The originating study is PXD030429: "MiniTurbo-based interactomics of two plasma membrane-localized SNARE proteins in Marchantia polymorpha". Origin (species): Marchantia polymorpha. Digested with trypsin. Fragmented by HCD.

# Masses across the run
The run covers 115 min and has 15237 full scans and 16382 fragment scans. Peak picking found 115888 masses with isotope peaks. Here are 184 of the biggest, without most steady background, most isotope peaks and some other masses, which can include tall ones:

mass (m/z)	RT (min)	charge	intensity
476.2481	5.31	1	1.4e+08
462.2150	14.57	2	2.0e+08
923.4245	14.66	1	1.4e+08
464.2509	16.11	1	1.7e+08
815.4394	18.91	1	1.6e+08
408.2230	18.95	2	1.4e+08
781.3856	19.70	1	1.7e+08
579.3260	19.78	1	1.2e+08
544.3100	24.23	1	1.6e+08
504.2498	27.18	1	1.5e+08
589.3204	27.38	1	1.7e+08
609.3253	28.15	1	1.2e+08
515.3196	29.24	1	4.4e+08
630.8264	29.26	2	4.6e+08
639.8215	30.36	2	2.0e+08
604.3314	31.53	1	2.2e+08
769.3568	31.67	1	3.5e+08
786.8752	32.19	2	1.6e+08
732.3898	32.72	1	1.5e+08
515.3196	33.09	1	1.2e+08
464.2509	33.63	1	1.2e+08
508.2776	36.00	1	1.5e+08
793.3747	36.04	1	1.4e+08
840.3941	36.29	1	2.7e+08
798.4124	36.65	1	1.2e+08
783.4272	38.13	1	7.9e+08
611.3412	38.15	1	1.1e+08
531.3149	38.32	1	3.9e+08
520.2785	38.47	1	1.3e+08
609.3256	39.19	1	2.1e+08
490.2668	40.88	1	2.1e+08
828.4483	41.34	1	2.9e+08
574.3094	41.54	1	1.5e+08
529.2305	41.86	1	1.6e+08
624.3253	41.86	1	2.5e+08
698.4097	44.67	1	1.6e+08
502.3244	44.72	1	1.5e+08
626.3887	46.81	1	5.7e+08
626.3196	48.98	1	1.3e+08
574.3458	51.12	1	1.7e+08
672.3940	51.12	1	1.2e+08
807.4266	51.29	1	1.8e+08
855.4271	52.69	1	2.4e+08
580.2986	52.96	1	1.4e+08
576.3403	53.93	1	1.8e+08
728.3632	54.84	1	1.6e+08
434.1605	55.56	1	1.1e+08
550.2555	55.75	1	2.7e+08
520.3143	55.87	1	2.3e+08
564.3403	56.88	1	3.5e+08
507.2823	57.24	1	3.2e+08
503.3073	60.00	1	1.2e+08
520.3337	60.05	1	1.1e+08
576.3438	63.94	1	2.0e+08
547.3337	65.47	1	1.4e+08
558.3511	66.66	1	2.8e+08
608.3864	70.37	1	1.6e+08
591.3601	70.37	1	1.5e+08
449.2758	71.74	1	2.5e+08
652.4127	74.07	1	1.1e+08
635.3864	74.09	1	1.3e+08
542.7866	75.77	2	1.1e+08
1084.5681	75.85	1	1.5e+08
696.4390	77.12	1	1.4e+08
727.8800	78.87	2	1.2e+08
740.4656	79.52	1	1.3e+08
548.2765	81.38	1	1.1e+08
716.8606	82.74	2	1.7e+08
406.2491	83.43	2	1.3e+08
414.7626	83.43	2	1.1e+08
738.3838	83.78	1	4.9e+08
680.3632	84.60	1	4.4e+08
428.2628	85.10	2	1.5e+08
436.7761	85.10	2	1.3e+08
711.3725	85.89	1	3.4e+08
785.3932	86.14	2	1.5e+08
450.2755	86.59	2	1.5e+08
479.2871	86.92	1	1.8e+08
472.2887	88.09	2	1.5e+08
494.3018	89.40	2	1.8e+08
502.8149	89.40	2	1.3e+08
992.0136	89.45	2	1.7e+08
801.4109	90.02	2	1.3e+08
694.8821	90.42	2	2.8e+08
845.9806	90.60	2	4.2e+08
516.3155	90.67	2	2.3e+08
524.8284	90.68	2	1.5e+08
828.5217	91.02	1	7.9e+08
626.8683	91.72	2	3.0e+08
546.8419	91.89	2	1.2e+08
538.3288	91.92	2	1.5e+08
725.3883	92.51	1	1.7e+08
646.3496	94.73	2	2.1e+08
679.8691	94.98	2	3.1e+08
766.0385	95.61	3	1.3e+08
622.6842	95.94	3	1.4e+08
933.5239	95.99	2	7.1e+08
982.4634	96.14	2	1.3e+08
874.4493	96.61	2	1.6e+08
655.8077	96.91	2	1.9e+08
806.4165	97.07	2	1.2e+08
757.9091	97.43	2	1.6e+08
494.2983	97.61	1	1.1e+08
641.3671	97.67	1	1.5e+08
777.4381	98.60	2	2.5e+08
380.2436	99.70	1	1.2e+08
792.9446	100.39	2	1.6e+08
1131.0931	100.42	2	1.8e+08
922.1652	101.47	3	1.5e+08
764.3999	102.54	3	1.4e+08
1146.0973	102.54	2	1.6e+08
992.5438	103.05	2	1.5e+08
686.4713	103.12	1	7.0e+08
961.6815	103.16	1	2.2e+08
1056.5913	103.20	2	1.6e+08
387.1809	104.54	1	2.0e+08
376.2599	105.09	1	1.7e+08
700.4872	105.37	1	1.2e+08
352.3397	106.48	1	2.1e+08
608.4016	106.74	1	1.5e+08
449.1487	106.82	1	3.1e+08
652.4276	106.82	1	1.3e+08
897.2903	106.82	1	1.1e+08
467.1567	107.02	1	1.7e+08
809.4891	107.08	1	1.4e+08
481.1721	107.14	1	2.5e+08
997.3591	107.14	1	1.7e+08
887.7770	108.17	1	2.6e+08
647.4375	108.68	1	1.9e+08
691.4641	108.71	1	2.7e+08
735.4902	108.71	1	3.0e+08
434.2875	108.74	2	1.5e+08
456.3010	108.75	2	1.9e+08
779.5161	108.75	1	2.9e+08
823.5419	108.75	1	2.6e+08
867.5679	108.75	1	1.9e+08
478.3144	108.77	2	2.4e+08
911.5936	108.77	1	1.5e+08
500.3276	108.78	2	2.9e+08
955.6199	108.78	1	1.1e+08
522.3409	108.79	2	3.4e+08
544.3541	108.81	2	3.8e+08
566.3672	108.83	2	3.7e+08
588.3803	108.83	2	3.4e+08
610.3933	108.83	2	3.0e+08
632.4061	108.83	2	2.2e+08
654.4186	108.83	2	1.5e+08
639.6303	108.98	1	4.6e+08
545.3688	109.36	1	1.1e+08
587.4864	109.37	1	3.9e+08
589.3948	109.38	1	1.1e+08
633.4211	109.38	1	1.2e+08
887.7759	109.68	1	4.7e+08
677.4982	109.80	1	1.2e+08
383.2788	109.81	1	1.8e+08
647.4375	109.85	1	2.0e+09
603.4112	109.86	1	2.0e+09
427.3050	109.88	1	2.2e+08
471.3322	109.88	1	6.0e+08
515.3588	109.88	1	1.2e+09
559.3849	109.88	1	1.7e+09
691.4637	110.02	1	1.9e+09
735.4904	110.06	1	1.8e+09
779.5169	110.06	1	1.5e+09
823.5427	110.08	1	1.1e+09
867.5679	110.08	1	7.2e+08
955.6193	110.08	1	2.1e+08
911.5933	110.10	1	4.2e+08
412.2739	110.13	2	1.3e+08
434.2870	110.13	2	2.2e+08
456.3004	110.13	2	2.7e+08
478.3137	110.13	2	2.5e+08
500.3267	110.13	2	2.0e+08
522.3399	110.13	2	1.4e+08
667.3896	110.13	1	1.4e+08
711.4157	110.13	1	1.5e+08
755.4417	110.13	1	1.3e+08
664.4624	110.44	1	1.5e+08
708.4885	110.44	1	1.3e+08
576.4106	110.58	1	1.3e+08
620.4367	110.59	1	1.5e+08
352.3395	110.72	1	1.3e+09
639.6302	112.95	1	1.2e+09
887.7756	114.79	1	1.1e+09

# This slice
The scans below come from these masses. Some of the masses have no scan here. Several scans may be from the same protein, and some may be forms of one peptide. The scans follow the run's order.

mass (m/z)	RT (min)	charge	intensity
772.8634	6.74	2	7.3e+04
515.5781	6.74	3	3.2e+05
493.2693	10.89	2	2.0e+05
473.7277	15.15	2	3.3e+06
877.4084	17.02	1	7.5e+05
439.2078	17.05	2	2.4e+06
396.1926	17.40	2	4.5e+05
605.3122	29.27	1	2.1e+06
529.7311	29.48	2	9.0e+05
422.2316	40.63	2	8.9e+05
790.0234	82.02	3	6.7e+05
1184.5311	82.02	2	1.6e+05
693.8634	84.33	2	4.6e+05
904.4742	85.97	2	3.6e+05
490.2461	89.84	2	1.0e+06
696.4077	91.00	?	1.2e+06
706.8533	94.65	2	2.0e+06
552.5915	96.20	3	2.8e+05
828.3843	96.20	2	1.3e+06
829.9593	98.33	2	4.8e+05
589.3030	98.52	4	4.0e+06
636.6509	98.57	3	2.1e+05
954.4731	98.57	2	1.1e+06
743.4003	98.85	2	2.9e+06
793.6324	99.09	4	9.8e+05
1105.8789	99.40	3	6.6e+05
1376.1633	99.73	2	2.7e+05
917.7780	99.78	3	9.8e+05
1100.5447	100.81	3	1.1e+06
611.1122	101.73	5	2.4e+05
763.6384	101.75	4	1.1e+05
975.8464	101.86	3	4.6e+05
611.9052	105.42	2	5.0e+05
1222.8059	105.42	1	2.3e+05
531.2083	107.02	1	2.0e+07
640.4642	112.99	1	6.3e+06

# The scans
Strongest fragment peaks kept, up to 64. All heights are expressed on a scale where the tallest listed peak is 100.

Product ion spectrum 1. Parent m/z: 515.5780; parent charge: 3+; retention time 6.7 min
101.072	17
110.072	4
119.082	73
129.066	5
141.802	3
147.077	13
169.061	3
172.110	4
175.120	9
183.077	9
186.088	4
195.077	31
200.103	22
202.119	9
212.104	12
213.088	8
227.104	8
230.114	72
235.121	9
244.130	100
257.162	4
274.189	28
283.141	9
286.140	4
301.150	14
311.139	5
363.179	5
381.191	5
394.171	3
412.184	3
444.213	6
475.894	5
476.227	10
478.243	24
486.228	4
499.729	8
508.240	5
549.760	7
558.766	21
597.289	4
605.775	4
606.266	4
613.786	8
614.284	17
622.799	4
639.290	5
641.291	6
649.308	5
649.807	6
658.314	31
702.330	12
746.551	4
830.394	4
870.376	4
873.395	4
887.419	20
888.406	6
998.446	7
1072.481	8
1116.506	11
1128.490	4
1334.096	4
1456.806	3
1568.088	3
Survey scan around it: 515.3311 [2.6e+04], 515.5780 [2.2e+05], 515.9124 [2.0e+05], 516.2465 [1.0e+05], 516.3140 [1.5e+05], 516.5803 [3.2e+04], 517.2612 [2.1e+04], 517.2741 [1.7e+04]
Putative peptide: TQAQTQGQSHPHPQ (prob. 0.99)
Source protein: RAF-like serine/threonine-protein kinase PRAF (PRAF, A0A2R6XIK6)
Labelled peaks:
101.072  imm(Q)
110.072  imm(H)
129.066  y1-H2O
147.077  y1
172.110  int(QA-CO)
186.088  int(QG)
200.103  int(QA)
202.119  a2
212.104  b2-H2O
213.088  b2-NH3
227.104  y2-NH3
230.114  b2
235.121  int(HP)
244.130  y2
283.141  b3-H2O
301.150  b3
363.179  y3-H2O
381.191  y3
412.184  b4-NH3
444.213  y8++
478.243  y4
499.729  y9-NH3++
508.240  y9++
549.760  y10-H2O++
558.766  y10++
613.786  y11-H2O++
614.284  y11-NH3++
622.799  y11++
641.291  b6-NH3
649.308  y12-H2O++
649.807  y12-NH3++
658.314  b6
702.330  y6
830.394  y7
887.419  y8
998.446  y9-NH3

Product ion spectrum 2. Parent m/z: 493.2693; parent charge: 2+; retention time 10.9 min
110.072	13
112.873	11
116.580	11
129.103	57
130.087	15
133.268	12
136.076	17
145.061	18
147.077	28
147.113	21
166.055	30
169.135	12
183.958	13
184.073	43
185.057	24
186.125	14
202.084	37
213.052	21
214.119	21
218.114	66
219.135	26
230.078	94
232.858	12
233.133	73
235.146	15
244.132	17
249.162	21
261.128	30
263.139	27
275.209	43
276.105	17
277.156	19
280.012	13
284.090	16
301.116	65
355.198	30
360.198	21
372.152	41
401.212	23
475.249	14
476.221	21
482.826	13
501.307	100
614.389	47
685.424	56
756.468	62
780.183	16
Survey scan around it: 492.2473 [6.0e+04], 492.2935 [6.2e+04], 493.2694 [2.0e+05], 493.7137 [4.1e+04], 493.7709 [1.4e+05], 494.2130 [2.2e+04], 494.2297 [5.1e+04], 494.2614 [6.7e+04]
Putative peptide: NDAALPEKK (prob. 0.99)
Source protein: Uncharacterized protein (AXG93_509s1020, A0A679DY22)
Labelled peaks:
129.103  y1-H2O
130.087  y1-NH3
147.113  y1
202.084  a2
213.052  b2-NH3
230.078  b2
275.209  y2
284.090  b3-NH3
301.116  b3
355.198  int(PEK)
372.152  b4
501.307  y4
614.389  y5
685.424  y6
756.468  y7

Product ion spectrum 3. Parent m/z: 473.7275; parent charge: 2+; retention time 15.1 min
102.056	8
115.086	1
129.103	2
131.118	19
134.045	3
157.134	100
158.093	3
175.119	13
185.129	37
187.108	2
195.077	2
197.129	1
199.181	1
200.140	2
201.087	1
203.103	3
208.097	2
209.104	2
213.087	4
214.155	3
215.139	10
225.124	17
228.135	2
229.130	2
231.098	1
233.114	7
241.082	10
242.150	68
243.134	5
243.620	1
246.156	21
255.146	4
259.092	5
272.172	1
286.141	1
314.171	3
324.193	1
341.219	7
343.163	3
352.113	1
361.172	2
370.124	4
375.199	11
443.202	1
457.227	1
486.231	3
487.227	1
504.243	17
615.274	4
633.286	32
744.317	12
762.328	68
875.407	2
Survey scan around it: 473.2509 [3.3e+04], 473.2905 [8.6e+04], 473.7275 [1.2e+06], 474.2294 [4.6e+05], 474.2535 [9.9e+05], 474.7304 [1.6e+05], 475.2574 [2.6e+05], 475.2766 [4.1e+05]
Putative peptide: ALEEEEAR (prob. 0.99)
Source protein: RAF-like serine/threonine-protein kinase PRAF (PRAF, A0A2R6XIK6)
Labelled peaks:
102.056  imm(E)
157.134  a2
158.093  y1-NH3
175.119  y1
185.129  b2
201.087  int(EA)
215.139  int(LE-CO)
225.124  int(LE-H2O)
229.130  y2-NH3
231.098  int(EE-CO)
241.082  int(EE-H2O)
243.134  int(LE)
243.620  y4-H2O++
246.156  y2
259.092  int(EE)
314.171  b3
375.199  y3
486.231  y4-H2O
504.243  y4
615.274  y5-H2O
633.286  y5
744.317  y6-H2O
762.328  y6
875.407  y7

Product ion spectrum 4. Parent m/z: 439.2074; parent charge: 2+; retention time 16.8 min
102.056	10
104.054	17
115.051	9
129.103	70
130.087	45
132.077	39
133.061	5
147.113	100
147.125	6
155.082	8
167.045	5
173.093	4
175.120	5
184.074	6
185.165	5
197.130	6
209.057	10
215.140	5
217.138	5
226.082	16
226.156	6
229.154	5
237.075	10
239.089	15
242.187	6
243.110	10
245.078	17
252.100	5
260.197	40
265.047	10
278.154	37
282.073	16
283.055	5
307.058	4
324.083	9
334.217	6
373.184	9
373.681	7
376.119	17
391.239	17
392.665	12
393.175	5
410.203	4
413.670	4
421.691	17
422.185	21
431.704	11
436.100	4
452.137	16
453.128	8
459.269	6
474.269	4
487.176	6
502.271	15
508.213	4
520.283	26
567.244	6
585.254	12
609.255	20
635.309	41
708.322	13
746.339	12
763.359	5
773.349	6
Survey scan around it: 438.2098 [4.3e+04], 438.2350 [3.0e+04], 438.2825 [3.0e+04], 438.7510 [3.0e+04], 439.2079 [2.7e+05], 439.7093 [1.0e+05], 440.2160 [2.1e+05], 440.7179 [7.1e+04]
Putative peptide: NQDEMLK (prob. 0.99)
Source protein: ADP/ATP translocase (AXG93_492s1170, A0A176W3I2)
Labelled peaks:
102.056  imm(E)
104.054  imm(M)
129.103  y1-H2O
130.087  y1-NH3
147.113  y1
226.082  b2-NH3
242.187  y2-H2O
243.110  b2
260.197  y2
373.184  y6-H2O++
376.119  int(DEM)
391.239  y3
487.176  b4
502.271  y4-H2O
520.283  y4
635.309  y5
746.339  y6-NH3
763.359  y6

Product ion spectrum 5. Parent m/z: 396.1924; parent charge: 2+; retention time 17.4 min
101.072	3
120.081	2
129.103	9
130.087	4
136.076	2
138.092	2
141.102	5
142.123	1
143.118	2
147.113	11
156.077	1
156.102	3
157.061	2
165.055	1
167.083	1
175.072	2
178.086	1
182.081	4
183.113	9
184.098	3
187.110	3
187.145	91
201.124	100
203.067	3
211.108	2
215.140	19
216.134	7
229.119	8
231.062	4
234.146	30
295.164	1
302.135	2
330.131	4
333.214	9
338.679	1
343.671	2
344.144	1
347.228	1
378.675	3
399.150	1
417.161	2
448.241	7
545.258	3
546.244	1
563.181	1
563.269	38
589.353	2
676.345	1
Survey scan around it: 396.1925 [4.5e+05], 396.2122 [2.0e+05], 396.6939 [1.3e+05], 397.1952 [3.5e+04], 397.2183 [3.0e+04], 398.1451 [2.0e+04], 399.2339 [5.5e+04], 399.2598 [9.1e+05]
Putative peptide: DLDDVSK (prob. 0.99)
Source protein: t-SNARE coiled-coil homology domain-containing protein (AXG93_1160s1150, A0A176VLB9)
Labelled peaks:
129.103  y1-H2O
130.087  y1-NH3
147.113  y1
187.110  int(VS)
201.124  a2
203.067  int(DD-CO)
211.108  b2-H2O
216.134  y2-H2O
229.119  b2
231.062  int(DD)
234.146  y2
302.135  int(DVS)
330.131  int(DDV)
333.214  y3
338.679  y6++
344.144  b3
417.161  int(DDVS)
448.241  y4
545.258  y5-H2O
546.244  y5-NH3
563.269  y5

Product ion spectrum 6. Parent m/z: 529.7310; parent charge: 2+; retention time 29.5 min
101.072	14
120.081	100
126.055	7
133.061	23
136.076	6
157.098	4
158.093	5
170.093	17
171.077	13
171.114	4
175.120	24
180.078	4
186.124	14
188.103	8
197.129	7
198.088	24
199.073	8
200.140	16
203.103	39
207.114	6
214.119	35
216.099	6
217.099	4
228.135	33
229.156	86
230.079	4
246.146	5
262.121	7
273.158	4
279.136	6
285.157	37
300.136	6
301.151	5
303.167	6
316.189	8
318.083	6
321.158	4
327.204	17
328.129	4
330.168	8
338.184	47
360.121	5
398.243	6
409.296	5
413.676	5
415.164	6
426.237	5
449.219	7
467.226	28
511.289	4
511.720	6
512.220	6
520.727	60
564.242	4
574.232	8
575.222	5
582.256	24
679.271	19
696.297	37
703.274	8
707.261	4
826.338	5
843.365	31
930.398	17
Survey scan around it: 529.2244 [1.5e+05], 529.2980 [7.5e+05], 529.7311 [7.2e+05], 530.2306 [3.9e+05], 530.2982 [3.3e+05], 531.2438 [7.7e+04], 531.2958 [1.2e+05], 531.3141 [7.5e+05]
Putative peptide: QSFNDEYR (prob. 0.99)
Source protein: t-SNARE coiled-coil homology domain-containing protein (AXG93_1160s1150, A0A176VLB9)
Labelled peaks:
101.072  a1
120.081  imm(F)
136.076  imm(Y)
158.093  y1-NH3
175.120  y1
188.103  a2
198.088  b2-H2O
199.073  b2-NH3
216.099  b2
230.079  int(ND)
262.121  int(FN)
321.158  y2-NH3
338.184  y2
413.676  y6-NH3++
449.219  y3-H2O
467.226  y3
520.727  precursor-H2O++
564.242  y4-H2O
574.232  b5-H2O
582.256  y4
679.271  y5-NH3
696.297  y5
703.274  b6-H2O
826.338  y6-NH3
843.365  y6
930.398  y7

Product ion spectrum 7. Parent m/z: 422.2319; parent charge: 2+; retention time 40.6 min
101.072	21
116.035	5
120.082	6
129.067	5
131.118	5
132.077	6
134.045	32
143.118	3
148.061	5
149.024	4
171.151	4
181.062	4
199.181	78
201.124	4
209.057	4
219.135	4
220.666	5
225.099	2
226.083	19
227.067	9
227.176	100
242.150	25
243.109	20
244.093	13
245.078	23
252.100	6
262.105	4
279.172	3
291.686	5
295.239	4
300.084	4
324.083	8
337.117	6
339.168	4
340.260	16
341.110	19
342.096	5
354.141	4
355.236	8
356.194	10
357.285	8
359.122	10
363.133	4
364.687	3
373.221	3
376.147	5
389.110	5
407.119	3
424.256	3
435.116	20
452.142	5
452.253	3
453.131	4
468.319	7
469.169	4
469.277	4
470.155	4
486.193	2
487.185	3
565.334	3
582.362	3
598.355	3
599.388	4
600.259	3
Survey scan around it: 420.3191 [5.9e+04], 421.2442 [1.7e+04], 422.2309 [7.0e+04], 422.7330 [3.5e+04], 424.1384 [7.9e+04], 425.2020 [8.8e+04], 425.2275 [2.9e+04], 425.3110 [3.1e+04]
Putative peptide: LLIQNQD (prob. 0.98)
Source protein: ADP/ATP translocase (AXG93_492s1170, A0A176W3I2)
Labelled peaks:
101.072  imm(Q)
116.035  y1-H2O
134.045  y1
199.181  a2
227.176  b2
242.150  int(IQ)
243.109  int(QN)
244.093  y2-H2O
245.078  y2-NH3
262.105  y2
340.260  b3
355.236  int(LIQ)
356.194  int(IQN)
359.122  y3-NH3
376.147  y3
468.319  b4
469.277  int(LIQN)
486.193  y4-H2O
565.334  b5-NH3
582.362  b5
600.259  y5-NH3

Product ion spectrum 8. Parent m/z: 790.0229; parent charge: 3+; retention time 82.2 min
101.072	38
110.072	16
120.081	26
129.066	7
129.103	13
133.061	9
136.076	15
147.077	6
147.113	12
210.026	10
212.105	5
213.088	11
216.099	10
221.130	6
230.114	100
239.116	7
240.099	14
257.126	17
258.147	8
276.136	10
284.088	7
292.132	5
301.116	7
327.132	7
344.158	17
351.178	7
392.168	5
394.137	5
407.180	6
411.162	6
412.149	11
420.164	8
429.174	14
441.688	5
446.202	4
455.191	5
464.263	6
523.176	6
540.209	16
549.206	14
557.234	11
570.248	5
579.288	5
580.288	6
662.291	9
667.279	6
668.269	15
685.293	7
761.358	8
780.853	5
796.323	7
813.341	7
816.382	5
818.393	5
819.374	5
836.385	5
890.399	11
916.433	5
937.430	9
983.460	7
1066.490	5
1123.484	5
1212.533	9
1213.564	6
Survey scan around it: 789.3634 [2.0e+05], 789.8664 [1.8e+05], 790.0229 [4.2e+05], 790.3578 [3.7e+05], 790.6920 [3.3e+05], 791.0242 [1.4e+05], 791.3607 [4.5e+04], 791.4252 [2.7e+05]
Putative peptide: QGDQQQQSQQFQEDLHVNPN (prob. 0.99)
Source protein: RAF-like serine/threonine-protein kinase PRAF (PRAF, A0A2R6XIK6)
Labelled peaks:
101.072  a1
110.072  imm(H)
120.081  imm(F)
133.061  y1
212.105  y2-H2O
213.088  y2-NH3
216.099  int(QS)
230.114  y2
257.126  int(QQ)
276.136  int(QF)
284.088  b3-NH3
301.116  b3
327.132  y3-NH3
344.158  y3
351.178  int(HVN)
411.162  b4-H2O
412.149  b4-NH3
429.174  b4
464.263  int(LHVN)
540.209  b5-NH3
557.234  b5
580.288  y5
667.279  b6-H2O
668.269  b6-NH3
685.293  b6
796.323  b7-NH3

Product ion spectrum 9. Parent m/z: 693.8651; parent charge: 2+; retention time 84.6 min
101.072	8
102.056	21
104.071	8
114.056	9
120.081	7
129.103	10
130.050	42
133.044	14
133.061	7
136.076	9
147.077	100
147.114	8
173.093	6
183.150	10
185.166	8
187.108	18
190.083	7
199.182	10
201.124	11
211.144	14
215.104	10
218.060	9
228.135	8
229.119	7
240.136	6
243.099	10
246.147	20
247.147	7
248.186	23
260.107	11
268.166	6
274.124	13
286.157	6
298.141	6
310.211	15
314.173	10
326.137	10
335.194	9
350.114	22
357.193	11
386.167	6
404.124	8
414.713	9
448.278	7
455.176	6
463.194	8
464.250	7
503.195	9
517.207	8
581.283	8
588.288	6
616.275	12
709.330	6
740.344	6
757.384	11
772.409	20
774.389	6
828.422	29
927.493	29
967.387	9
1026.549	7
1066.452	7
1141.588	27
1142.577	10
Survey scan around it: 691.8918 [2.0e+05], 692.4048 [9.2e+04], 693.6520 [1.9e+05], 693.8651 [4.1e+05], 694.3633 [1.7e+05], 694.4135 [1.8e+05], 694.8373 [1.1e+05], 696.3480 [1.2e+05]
Putative peptide: KATNDNLAVVDVQ (prob. 0.99)
Source protein: Peroxisomal membrane protein 11C (AXG93_411s1280, A0A176VH76)
Labelled peaks:
101.072  imm(Q)
130.050  y1-NH3
147.077  y1
228.135  y2-H2O
229.119  y2-NH3
246.147  y2
314.173  int(VVD)
414.713  b8++
464.250  b9++
757.384  b7
828.422  b8
927.493  b9
1026.549  b10
1141.588  b11

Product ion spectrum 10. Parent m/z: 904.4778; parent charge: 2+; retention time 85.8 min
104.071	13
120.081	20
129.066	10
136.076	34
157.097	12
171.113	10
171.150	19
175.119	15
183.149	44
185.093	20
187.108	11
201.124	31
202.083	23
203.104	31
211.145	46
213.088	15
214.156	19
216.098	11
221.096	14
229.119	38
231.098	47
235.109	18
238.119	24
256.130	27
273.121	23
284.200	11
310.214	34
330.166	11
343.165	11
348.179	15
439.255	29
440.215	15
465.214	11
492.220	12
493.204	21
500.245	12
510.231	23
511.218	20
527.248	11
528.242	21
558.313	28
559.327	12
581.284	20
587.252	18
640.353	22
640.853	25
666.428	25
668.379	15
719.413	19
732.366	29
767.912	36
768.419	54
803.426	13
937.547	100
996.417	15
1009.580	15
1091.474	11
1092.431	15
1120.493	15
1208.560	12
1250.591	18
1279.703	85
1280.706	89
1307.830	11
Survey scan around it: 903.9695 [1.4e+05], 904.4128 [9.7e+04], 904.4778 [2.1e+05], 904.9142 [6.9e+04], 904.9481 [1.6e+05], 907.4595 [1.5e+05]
Putative peptide: SNAPSAPSSAPSSPPLLAR selected as M+1 (prob. 0.75); or anything else (prob. 0.25)
Source protein: RAF-like serine/threonine-protein kinase PRAF (PRAF, A0A2R6XIK6), if the peptide is right
Labelled peaks:
175.119  y1
202.083  b2
238.119  int(APS-H2O)
256.130  int(APS)
273.121  b3
440.215  int(PSAPS)
500.245  a6
510.231  b6-H2O
511.218  b6-NH3
527.248  int(PSAPSS)
528.242  b6
640.353  y13++
640.853  y13++ isotope
666.428  y6
767.912  y16++
768.419  y16++ isotope
803.426  y17++
937.547  y9
1279.703  y13
1280.706  y13 isotope

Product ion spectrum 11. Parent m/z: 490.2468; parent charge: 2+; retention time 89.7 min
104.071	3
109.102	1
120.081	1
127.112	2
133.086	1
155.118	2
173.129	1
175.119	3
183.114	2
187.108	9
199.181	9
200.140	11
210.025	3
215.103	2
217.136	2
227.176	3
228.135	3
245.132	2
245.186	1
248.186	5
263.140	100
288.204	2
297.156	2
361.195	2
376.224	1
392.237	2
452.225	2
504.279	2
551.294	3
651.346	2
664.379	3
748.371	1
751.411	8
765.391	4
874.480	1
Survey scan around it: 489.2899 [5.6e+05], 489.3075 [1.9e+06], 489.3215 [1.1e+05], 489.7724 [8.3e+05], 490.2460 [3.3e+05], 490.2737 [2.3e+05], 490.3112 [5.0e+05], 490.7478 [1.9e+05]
Putative peptide: DVNFSELR (prob. 0.90)
Source protein: RAF-like serine/threonine-protein kinase PRAF (PRAF, A0A2R6XIK6)
Labelled peaks:
120.081  imm(F)
175.119  y1
187.108  a2
215.103  b2
288.204  y2
504.279  y4
651.346  y5
748.371  y6-NH3
765.391  y6
Likely co-fragmented peptide: NLSIVYNR, 2+, precursor 489.77. Ions: b2 228.135, y3 452.225, y4 551.294, y5 664.379, y6 751.411

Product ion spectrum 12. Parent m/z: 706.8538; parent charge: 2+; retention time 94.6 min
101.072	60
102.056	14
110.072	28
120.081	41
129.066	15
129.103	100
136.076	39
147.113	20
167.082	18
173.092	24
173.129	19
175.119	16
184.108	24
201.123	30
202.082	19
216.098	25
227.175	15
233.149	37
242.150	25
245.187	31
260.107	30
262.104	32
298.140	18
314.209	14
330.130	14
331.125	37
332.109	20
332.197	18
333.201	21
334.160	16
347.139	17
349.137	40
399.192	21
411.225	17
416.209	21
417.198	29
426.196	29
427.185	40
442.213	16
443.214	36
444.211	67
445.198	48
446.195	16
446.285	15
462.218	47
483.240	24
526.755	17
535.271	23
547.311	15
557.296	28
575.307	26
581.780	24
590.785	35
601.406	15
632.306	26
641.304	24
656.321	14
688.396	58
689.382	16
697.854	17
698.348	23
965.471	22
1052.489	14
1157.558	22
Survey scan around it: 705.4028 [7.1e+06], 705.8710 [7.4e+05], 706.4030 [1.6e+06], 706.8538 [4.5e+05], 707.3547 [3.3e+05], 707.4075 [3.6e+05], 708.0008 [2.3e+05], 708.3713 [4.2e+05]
Putative peptide: KLEEAHQESQTL (prob. 0.40); or anything else (prob. 0.60)
Source protein: t-SNARE coiled-coil homology domain-containing protein (AXG93_1160s1150, A0A176VLB9), if the peptide is right
Labelled peaks:
101.072  imm(Q)
102.056  imm(E)
110.072  imm(H)
233.149  y2
483.240  b8++
526.755  b9++
581.780  b10-H2O++
590.785  b10++
632.306  b11-H2O++
641.304  b11++
697.854  precursor-H2O++
698.348  precursor-NH3++
965.471  b8
1052.489  b9

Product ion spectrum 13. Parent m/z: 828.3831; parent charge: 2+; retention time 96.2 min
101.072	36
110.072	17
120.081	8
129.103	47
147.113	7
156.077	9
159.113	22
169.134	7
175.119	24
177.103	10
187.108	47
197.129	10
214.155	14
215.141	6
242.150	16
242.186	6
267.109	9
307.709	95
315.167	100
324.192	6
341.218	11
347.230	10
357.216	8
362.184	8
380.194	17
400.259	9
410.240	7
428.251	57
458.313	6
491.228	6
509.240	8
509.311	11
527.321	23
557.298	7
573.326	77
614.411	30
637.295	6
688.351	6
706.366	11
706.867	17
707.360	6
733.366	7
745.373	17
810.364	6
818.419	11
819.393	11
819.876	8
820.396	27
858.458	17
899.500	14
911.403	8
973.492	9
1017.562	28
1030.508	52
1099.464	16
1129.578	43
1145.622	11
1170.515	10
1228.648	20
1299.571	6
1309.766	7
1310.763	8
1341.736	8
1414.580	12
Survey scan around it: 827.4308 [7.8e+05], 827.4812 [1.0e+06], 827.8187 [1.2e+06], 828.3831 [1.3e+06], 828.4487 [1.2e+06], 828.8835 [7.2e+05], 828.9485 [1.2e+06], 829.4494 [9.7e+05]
Putative peptide: KLDEAGMTEETFER (prob. 0.90)
Source protein: RAF-like serine/threonine-protein kinase PRAF (PRAF, A0A2R6XIK6)
Labelled peaks:
120.081  imm(F)
175.119  y1
242.186  b2
357.216  b3
557.298  b5
810.364  y6
819.393  precursor-H2O++
819.876  precursor-NH3++
911.403  y7
1099.464  y9
1170.515  y10
1299.571  y11
1414.580  y12
Likely co-fragmented peptide: SVQIVVGDLGDPESLK, 2+, precursor 828.45. Ions: y1 147.113, b2 187.108, b3 315.167, y3 347.230, b4 428.251, b5 527.321, y5 573.326, y6 688.351, y7 745.373, y8 858.458, y10 1030.508, y11 1129.578, y12 1228.648, y13 1341.736

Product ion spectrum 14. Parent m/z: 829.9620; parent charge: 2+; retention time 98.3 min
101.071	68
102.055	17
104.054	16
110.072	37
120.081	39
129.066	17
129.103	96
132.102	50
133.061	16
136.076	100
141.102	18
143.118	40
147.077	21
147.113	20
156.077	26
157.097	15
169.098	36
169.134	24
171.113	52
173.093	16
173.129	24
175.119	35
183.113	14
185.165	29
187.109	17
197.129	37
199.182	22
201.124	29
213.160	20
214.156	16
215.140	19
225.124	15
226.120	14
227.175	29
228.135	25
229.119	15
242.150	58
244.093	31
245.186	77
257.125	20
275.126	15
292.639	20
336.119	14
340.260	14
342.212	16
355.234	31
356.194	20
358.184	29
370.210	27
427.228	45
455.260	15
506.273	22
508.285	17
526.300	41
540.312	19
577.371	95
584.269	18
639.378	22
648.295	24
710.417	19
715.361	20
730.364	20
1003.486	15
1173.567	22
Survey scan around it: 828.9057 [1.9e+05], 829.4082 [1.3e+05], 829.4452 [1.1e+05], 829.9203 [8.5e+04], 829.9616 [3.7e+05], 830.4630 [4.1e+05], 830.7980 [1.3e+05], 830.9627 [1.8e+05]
Putative peptide: AVAGAGVLAGYDQLQIL (prob. 0.99)
Source protein: a variant or close relative of ADP/ATP translocase (AXG93_492s1170, A0A176W3I2)
Labelled peaks:
101.071  imm(Q)
132.102  y1
136.076  imm(Y)
143.118  a2
171.113  b2
214.156  a3
227.175  y2-H2O
228.135  int(VAG)
242.150  b3
245.186  y2
257.125  int(AGAG)
336.119  int(GYD)
342.212  a5
355.234  y3-H2O
370.210  b5
427.228  b6
508.285  b7-H2O
526.300  b7
639.378  b8
710.417  b9
1173.567  b13

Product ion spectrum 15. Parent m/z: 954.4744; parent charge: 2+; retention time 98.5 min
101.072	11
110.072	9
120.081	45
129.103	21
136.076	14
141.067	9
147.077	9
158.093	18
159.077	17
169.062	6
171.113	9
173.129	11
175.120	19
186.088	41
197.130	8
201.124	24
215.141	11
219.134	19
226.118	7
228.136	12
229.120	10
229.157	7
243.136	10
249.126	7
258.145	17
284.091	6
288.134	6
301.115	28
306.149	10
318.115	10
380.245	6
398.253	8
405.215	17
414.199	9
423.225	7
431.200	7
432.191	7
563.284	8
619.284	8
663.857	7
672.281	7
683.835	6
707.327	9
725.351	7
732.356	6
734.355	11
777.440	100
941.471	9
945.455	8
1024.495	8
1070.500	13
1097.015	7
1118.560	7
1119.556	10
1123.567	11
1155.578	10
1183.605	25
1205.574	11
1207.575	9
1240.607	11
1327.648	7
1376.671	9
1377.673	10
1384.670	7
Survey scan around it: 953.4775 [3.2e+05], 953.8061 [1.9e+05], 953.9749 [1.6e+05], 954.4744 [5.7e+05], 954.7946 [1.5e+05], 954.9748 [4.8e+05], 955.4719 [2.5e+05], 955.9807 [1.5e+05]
Putative peptide: NADLEELRELGSGTFGTV (prob. 0.99)
Source protein: RAF-like serine/threonine-protein kinase PRAF (PRAF, A0A2R6XIK6)
Labelled peaks:
120.081  imm(F)
141.067  int(GT-H2O)
158.093  a2
159.077  int(GT)
169.062  b2-NH3
171.113  int(LG)
186.088  b2
201.124  y2-H2O
215.141  int(LE-CO)
219.134  y2
229.120  int(DL)
243.136  int(LE)
249.126  int(TF)
258.145  y3-H2O
284.091  b3-NH3
301.115  b3
405.215  y4-H2O
414.199  b4
423.225  y4
563.284  y6-H2O
672.281  b6
683.835  b13-H2O++
707.327  y8-H2O
725.351  y8
734.355  b14-H2O++
941.471  b8
945.455  precursor-H2O++
1070.500  b9
1123.567  y11
1183.605  b10
1240.607  b11
1327.648  b12
1384.670  b13

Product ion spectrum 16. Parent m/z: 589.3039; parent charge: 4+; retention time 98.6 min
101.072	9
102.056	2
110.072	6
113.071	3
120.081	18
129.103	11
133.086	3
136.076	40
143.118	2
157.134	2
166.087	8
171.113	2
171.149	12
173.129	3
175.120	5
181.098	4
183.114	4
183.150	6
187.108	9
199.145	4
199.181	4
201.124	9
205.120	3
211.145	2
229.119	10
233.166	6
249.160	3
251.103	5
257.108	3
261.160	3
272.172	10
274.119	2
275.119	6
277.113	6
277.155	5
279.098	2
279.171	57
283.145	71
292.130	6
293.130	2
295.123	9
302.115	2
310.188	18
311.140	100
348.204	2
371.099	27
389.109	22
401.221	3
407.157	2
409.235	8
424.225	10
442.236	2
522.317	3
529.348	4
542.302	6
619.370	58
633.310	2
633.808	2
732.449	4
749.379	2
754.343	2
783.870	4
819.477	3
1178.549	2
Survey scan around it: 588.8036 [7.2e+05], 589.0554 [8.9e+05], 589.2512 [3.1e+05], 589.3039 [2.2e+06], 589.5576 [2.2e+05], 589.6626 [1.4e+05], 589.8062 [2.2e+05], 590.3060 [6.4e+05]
Putative peptide: IDYQESLKQQGDQSIPIHPR selected as M+2 (prob. 0.70); or IDYQ(deam)ESLKQQGDQSIPIHPR selected as M+1 (prob. 0.05); or IDYQESLKQ(deam)QGDQSIPIHPR selected as M+1 (prob. 0.05); or IDYQESLKQQ(deam)GDQSIPIHPR selected as M+1 (prob. 0.05); or anything else (prob. 0.15)
Either deamidation, or the instrument picked a heavier isotope.
Source protein: RAF-like serine/threonine-protein kinase PRAF (PRAF, A0A2R6XIK6)
Labelled peaks for the first candidate:
101.072  imm(Q)
102.056  imm(E)
110.072  imm(H)
136.076  imm(Y)
175.120  y1
201.124  a2
205.120  y3++
229.119  b2
272.172  y2
310.188  y5++
348.204  int(PIH)
407.157  int(DYQ)
409.235  y3
522.317  y4
619.370  y5
732.449  y6

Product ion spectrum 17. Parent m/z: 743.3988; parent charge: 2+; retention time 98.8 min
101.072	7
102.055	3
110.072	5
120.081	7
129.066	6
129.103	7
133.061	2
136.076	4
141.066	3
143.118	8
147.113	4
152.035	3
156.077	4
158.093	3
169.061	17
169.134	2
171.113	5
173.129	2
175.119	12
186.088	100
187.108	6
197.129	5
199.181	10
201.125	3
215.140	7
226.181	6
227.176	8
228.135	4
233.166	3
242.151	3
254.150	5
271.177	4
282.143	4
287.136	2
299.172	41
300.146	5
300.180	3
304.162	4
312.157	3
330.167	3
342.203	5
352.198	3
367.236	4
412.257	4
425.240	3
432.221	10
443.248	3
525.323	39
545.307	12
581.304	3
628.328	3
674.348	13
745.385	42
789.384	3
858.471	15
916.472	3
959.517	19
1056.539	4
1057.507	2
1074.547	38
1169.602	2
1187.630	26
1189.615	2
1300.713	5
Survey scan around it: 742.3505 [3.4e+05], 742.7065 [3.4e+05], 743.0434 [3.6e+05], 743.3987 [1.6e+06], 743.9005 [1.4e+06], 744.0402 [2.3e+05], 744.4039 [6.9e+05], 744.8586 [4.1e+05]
Putative peptide: GQILDTIAEIQER (prob. 0.99)
Source protein: t-SNARE coiled-coil homology domain-containing protein (AXG93_1160s1150, A0A176VLB9)
Labelled peaks:
101.072  imm(Q)
102.055  imm(E)
158.093  a2
169.061  b2-NH3
175.119  y1
186.088  b2
197.129  int(TI-H2O)
199.181  int(IL-CO)
215.140  int(TI)
227.176  int(IL)
242.151  int(QI)
271.177  a3
282.143  b3-NH3
287.136  y2-NH3
299.172  b3
304.162  y2
312.157  int(LDT-H2O)
330.167  int(LDT)
342.203  int(ILD)
412.257  b4
432.221  y3
443.248  int(ILDT)
545.307  y4
628.328  b6
674.348  y5
745.385  y6
858.471  y7
959.517  y8
1056.539  y9-H2O
1074.547  y9
1187.630  y10
1300.713  y11

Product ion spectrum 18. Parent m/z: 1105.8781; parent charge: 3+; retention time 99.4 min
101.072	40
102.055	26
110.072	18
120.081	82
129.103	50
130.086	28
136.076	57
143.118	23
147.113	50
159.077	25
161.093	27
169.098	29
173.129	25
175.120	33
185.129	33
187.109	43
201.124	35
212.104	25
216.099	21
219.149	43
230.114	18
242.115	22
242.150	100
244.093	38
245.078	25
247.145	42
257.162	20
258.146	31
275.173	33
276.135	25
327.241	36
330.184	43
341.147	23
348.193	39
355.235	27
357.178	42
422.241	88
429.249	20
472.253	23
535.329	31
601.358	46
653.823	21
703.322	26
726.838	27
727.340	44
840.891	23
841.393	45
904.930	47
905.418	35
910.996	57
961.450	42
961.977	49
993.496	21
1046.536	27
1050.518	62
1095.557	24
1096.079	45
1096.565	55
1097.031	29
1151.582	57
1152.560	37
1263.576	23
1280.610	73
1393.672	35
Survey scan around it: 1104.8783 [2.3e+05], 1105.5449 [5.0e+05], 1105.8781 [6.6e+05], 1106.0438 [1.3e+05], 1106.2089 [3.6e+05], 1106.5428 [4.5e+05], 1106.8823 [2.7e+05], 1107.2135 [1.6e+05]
Putative peptide: VFTVTGQKADEEM(ox)IDQLIETGNSEQIFQK selected as M+1 (prob. 0.99)
Source protein: t-SNARE coiled-coil homology domain-containing protein (AXG93_1160s1150, A0A176VLB9)
Labelled peaks:
101.072  imm(Q)
102.055  imm(E)
120.081  imm(F)
129.103  y1-H2O
130.086  y1-NH3
147.113  y1
159.077  int(TG)
173.129  int(TV-CO)
201.124  int(TV)
216.099  int(DQ-CO)
219.149  a2
242.150  int(QL)
244.093  int(DQ)
245.078  int(DE)
247.145  b2
257.162  y2-H2O
258.146  y2-NH3
275.173  y2
276.135  int(FQ)
330.184  b3-H2O
348.193  b3
355.235  int(QLI)
357.178  int(IDQ)
422.241  y3
429.249  b4-H2O
535.329  y4
726.838  b13++
727.340  b13++ isotope
840.891  b15++
841.393  b15++ isotope
904.930  b16++
961.450  b17++
993.496  y8
1050.518  y9
1151.582  y10
1152.560  b21-H2O++
1263.576  y11-NH3
1280.610  y11
1393.672  y12

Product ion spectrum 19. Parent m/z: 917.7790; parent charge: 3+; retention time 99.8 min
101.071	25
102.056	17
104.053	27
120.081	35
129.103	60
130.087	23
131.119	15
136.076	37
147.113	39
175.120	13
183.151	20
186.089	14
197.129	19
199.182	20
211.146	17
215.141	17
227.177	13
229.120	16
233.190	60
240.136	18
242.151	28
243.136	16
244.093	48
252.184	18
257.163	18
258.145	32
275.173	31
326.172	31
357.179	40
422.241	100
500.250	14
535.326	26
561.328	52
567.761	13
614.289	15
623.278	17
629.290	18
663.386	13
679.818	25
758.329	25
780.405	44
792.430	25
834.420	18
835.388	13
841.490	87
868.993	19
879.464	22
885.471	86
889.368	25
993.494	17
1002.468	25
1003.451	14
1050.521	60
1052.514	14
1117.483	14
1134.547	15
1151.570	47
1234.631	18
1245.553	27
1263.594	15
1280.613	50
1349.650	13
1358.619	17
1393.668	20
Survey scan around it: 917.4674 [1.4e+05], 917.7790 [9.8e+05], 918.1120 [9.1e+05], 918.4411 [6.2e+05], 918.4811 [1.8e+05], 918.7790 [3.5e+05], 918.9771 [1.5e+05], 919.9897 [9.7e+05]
Putative peptide: GQKADEEMIDQLIETGNSEQIFQK (prob. 0.99)
Source protein: t-SNARE coiled-coil homology domain-containing protein (AXG93_1160s1150, A0A176VLB9)
Labelled peaks:
101.071  imm(Q)
102.056  imm(E)
104.053  imm(M)
120.081  imm(F)
129.103  y1-H2O
130.087  y1-NH3
147.113  y1
186.089  b2
199.182  int(LI-CO)
215.141  int(IE-CO)
227.177  int(LI)
229.120  int(ID)
242.151  int(QL)
243.136  int(IE)
244.093  int(DQ)
257.163  y2-H2O
258.145  y2-NH3
275.173  y2
357.179  int(IDQ)
422.241  y3
500.250  b5
535.326  y4
623.278  b11++
629.290  b6
663.386  y5
679.818  b12++
758.329  b7
792.430  y6
879.464  y7
889.368  b8
993.494  y8
1002.468  b9
1050.521  y9
1117.483  b10
1134.547  y10-NH3
1151.570  y10
1245.553  b11
1263.594  y11-NH3
1280.613  y11
1358.619  b12

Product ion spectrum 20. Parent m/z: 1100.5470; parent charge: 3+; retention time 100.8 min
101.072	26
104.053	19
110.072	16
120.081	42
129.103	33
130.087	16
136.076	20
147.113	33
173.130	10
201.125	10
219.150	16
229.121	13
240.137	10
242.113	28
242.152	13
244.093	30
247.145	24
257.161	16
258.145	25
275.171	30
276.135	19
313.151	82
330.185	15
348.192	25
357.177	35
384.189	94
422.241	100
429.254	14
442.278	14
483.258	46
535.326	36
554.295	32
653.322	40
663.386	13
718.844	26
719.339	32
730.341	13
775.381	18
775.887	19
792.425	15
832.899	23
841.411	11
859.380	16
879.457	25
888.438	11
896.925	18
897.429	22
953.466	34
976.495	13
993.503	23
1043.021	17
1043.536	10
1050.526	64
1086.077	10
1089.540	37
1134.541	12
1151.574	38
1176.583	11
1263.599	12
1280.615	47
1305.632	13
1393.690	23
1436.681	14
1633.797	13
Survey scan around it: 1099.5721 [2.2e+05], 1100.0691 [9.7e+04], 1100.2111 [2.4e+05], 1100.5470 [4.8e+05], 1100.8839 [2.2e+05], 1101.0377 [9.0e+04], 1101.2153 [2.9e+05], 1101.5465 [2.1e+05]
Putative peptide: VFTVTGQKADEEMIDQLIETGNSEQIFQK selected as M+1 (prob. 0.99)
Source protein: t-SNARE coiled-coil homology domain-containing protein (AXG93_1160s1150, A0A176VLB9)
Labelled peaks:
101.072  imm(Q)
104.053  imm(M)
120.081  imm(F)
129.103  y1-H2O
130.087  y1-NH3
147.113  y1
173.130  int(TV-CO)
201.125  int(TV)
219.150  a2
229.121  int(ID)
242.152  int(QL)
244.093  int(DQ)
247.145  b2
257.161  y2-H2O
258.145  y2-NH3
275.171  y2
276.135  int(FQ)
330.185  b3-H2O
348.192  b3
357.177  int(IDQ)
422.241  y3
429.254  b4-H2O
535.326  y4
653.322  b12++
663.386  y5
718.844  b13++
719.339  b13++ isotope
775.381  b14++
775.887  b14++ isotope
792.425  y6
832.899  b15++
879.457  y7
896.925  b16++
897.429  b16++ isotope
953.466  b17++
993.503  y8
1050.526  y9
1134.541  y10-NH3
1151.574  y10
1176.583  b11
1263.599  y11-NH3
1280.615  y11
1305.632  b12
1393.690  y12
1436.681  b13

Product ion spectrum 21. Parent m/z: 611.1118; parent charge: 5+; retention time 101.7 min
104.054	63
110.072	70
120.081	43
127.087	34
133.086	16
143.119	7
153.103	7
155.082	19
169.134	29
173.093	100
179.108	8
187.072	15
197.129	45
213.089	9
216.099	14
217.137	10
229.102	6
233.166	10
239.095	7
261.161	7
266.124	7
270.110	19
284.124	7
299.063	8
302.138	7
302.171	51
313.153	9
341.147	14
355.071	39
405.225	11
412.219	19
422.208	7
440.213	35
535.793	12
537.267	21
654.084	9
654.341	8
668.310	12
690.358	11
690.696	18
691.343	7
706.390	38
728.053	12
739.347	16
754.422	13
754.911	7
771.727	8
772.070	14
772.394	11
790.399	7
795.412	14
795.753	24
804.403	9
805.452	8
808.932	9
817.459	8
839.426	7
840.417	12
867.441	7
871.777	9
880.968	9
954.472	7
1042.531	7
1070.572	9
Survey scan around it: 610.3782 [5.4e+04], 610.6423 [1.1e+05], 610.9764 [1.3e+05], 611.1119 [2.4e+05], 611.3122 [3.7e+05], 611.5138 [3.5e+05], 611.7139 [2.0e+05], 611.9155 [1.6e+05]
Putative peptide: GPDAVPMAMLATHHDPNLIHQVPVAHPVS (prob. 0.99)
Source protein: RAF-like serine/threonine-protein kinase PRAF (PRAF, A0A2R6XIK6)
Labelled peaks:
104.054  imm(M)
110.072  imm(H)
127.087  a2
155.082  b2
169.134  int(VP-CO)
173.093  int(AT)
187.072  int(DA)
197.129  int(VP)
213.089  int(PD)
229.102  int(PM)
266.124  int(HQ)
270.110  b3
284.124  int(PDA)
302.171  y3
313.153  a4
341.147  b4
405.225  int(PVAH)
412.219  a5
422.208  b5-H2O
440.213  b5
535.793  y10++
537.267  b6
668.310  b7
690.358  y19+++
690.696  y19+++ isotope
706.390  y7
728.053  y20+++
739.347  b8
754.422  y14++
771.727  y21+++
795.412  y22+++
795.753  y22+++ isotope
805.452  y8
871.777  b25+++
1070.572  y10

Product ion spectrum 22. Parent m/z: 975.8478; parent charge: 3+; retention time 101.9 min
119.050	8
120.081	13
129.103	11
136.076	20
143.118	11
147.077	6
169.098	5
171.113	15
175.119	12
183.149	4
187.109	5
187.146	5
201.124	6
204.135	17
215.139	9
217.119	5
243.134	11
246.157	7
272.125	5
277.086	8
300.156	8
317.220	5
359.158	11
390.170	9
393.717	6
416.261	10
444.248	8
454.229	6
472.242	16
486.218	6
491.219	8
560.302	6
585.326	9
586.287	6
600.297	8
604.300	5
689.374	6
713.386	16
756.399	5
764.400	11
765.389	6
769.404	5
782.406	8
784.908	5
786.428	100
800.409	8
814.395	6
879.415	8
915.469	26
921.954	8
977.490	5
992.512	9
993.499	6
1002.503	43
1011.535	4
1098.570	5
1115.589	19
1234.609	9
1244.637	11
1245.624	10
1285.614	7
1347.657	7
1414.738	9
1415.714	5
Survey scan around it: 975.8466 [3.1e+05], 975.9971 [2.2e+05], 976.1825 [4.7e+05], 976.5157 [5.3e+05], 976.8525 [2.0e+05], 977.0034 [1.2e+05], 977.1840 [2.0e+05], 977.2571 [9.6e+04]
Putative peptide: ISDGVLGASPVSSDLLGLELSEPSWGLAR (prob. 0.99)
Source protein: RAF-like serine/threonine-protein kinase PRAF (PRAF, A0A2R6XIK6)
Labelled peaks:
143.118  int(LG-CO)
169.098  int(VS-H2O)
171.113  int(LG)
175.119  y1
187.109  int(VS)
201.124  b2
243.134  int(LE)
246.157  y2
272.125  int(DGV)
300.156  int(GLE)
359.158  int(SDGV)
393.717  y7++
416.261  y4
444.248  a5
454.229  b5-H2O
472.242  b5
486.218  int(PVSSD)
585.326  b6
689.374  y6
713.386  b8
769.404  y7-NH3
782.406  b9-H2O
786.428  y7
915.469  y8
1002.503  y9
1098.570  y10-NH3
1115.589  y10
1244.637  y11
1414.738  y13
Likely co-fragmented peptide: TLM(ox)ELLNQLDGFDQLGK, 2+, precursor 976.00. Ions: y2 204.135, b2 215.139, y3 317.220, b4 491.219, y5 560.302, b5 604.300, y7 764.400, y9 992.512, y11 1234.609

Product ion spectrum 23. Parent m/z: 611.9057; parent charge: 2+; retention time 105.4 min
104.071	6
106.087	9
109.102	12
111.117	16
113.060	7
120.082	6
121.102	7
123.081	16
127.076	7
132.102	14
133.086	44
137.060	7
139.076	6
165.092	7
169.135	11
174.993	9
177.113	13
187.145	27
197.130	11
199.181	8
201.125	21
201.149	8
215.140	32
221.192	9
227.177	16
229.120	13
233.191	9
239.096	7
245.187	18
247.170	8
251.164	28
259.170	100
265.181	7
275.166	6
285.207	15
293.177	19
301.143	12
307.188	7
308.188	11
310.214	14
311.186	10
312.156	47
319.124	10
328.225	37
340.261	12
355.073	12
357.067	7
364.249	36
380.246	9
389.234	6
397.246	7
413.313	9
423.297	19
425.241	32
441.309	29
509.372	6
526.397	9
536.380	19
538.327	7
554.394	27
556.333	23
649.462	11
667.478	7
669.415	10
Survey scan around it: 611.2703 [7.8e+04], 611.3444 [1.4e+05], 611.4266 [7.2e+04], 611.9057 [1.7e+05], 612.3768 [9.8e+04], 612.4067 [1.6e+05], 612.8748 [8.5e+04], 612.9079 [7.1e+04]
Putative peptide: TLLLLLPVDLL (prob. 0.99)
Source protein: DnaJ homologue subfamily C GRV2/DNAJC13 N-terminal domain-containing protein (AXG93_857s1430, A0A176WCD4)
Labelled peaks:
132.102  y1
187.145  a2
197.130  b2-H2O
215.140  b2
227.177  y2-H2O
245.187  y2
310.214  b3-H2O
312.156  int(PVD)
328.225  b3
340.261  int(LLL)
413.313  a4
423.297  b4-H2O
425.241  int(LPVD)
441.309  b4
526.397  a5
536.380  b5-H2O
538.327  y5-H2O
554.394  b5
556.333  y5
649.462  b6-H2O
667.478  b6
669.415  y6

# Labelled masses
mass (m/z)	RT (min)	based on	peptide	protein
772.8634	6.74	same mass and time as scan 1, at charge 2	TQAQTQGQSHPHPQ	PRAF
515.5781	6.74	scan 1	TQAQTQGQSHPHPQ	PRAF
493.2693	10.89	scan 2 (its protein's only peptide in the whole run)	NDAALPEKK	Uncharacterized protein (A0A679DY22) (rests on one peptide)
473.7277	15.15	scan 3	ALEEEEAR	PRAF
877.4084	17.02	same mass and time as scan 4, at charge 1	NQDEMLK	ADP/ATP translocase (A0A176W3I2)
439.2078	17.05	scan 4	NQDEMLK	ADP/ATP translocase (A0A176W3I2)
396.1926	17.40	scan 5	DLDDVSK	t-SNARE coiled-coil homology domain-containing protein (A0A176VLB9)
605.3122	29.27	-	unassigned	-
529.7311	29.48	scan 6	QSFNDEYR	t-SNARE coiled-coil homology domain-containing protein (A0A176VLB9)
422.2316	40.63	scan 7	LLIQNQD	ADP/ATP translocase (A0A176W3I2)
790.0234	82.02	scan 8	QGDQQQQSQQFQEDLHVNPN	PRAF
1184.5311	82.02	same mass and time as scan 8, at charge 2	QGDQQQQSQQFQEDLHVNPN	PRAF
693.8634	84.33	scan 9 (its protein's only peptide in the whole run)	KATNDNLAVVDVQ	Peroxisomal membrane protein 11C (A0A176VH76) (rests on one peptide)
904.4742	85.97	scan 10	SNAPSAPSSAPSSPPLLAR selected as M+1 (uncertain)	PRAF, if the peptide is right
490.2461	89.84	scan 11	DVNFSELR	PRAF
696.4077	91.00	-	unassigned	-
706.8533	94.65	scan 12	KLEEAHQESQTL (only a guess)	t-SNARE coiled-coil homology domain-containing protein (A0A176VLB9), if the peptide is right
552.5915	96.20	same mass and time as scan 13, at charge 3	KLDEAGMTEETFER	PRAF
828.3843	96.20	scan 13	KLDEAGMTEETFER	PRAF
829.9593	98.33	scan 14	AVAGAGVLAGYDQLQIL	a variant or close relative of ADP/ATP translocase (A0A176W3I2)
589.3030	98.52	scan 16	IDYQESLKQQGDQSIPIHPR selected as M+2 (uncertain)	PRAF
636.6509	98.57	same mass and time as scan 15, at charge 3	NADLEELRELGSGTFGTV	PRAF
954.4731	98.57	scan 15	NADLEELRELGSGTFGTV	PRAF
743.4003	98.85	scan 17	GQILDTIAEIQER	t-SNARE coiled-coil homology domain-containing protein (A0A176VLB9)
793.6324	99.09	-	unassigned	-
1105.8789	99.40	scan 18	VFTVTGQKADEEM(ox)IDQLIETGNSEQIFQK selected as M+1	t-SNARE coiled-coil homology domain-containing protein (A0A176VLB9)
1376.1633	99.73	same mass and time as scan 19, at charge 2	GQKADEEMIDQLIETGNSEQIFQK	t-SNARE coiled-coil homology domain-containing protein (A0A176VLB9)
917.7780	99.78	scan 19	GQKADEEMIDQLIETGNSEQIFQK	t-SNARE coiled-coil homology domain-containing protein (A0A176VLB9)
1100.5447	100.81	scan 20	VFTVTGQKADEEMIDQLIETGNSEQIFQK selected as M+1	t-SNARE coiled-coil homology domain-containing protein (A0A176VLB9)
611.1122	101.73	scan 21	GPDAVPMAMLATHHDPNLIHQVPVAHPVS	PRAF
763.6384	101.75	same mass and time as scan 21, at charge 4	GPDAVPMAMLATHHDPNLIHQVPVAHPVS	PRAF
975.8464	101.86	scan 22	ISDGVLGASPVSSDLLGLELSEPSWGLAR	PRAF
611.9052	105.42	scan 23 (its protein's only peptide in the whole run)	TLLLLLPVDLL	DnaJ homologue subfamily C GRV2/DNAJC13 N-terminal domain-containing protein (A0A176WCD4) (rests on one peptide)
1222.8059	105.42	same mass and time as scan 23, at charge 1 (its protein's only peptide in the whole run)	TLLLLLPVDLL	DnaJ homologue subfamily C GRV2/DNAJC13 N-terminal domain-containing protein (A0A176WCD4) (rests on one peptide)
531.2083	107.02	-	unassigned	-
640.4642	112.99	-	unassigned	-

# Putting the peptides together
- Scans 1, 3, 8, 11, 13, 15, 16, 21 and 22: 9 peptides of RAF-like serine/threonine-protein kinase PRAF (PRAF, A0A2R6XIK6). These scans cover residues 201-208, 304-361, 603-622, 818-837, 854-861, 1305-1318, 1386-1403 and 1663-1676 of its 1680 residues. Scan 10 may belong here too.
- Scans 4, 7 and 14: 3 peptides of ADP/ATP translocase (AXG93_492s1170, A0A176W3I2) or of its close relatives.
- Scans 5, 6, 17, 18, 19 and 20: 5 peptides of t-SNARE coiled-coil homology domain-containing protein (AXG93_1160s1150, A0A176VLB9). These scans cover residues 218-224, 282-289, 296-324 and 332-344 of its 435 residues. Scan 12 may belong here too.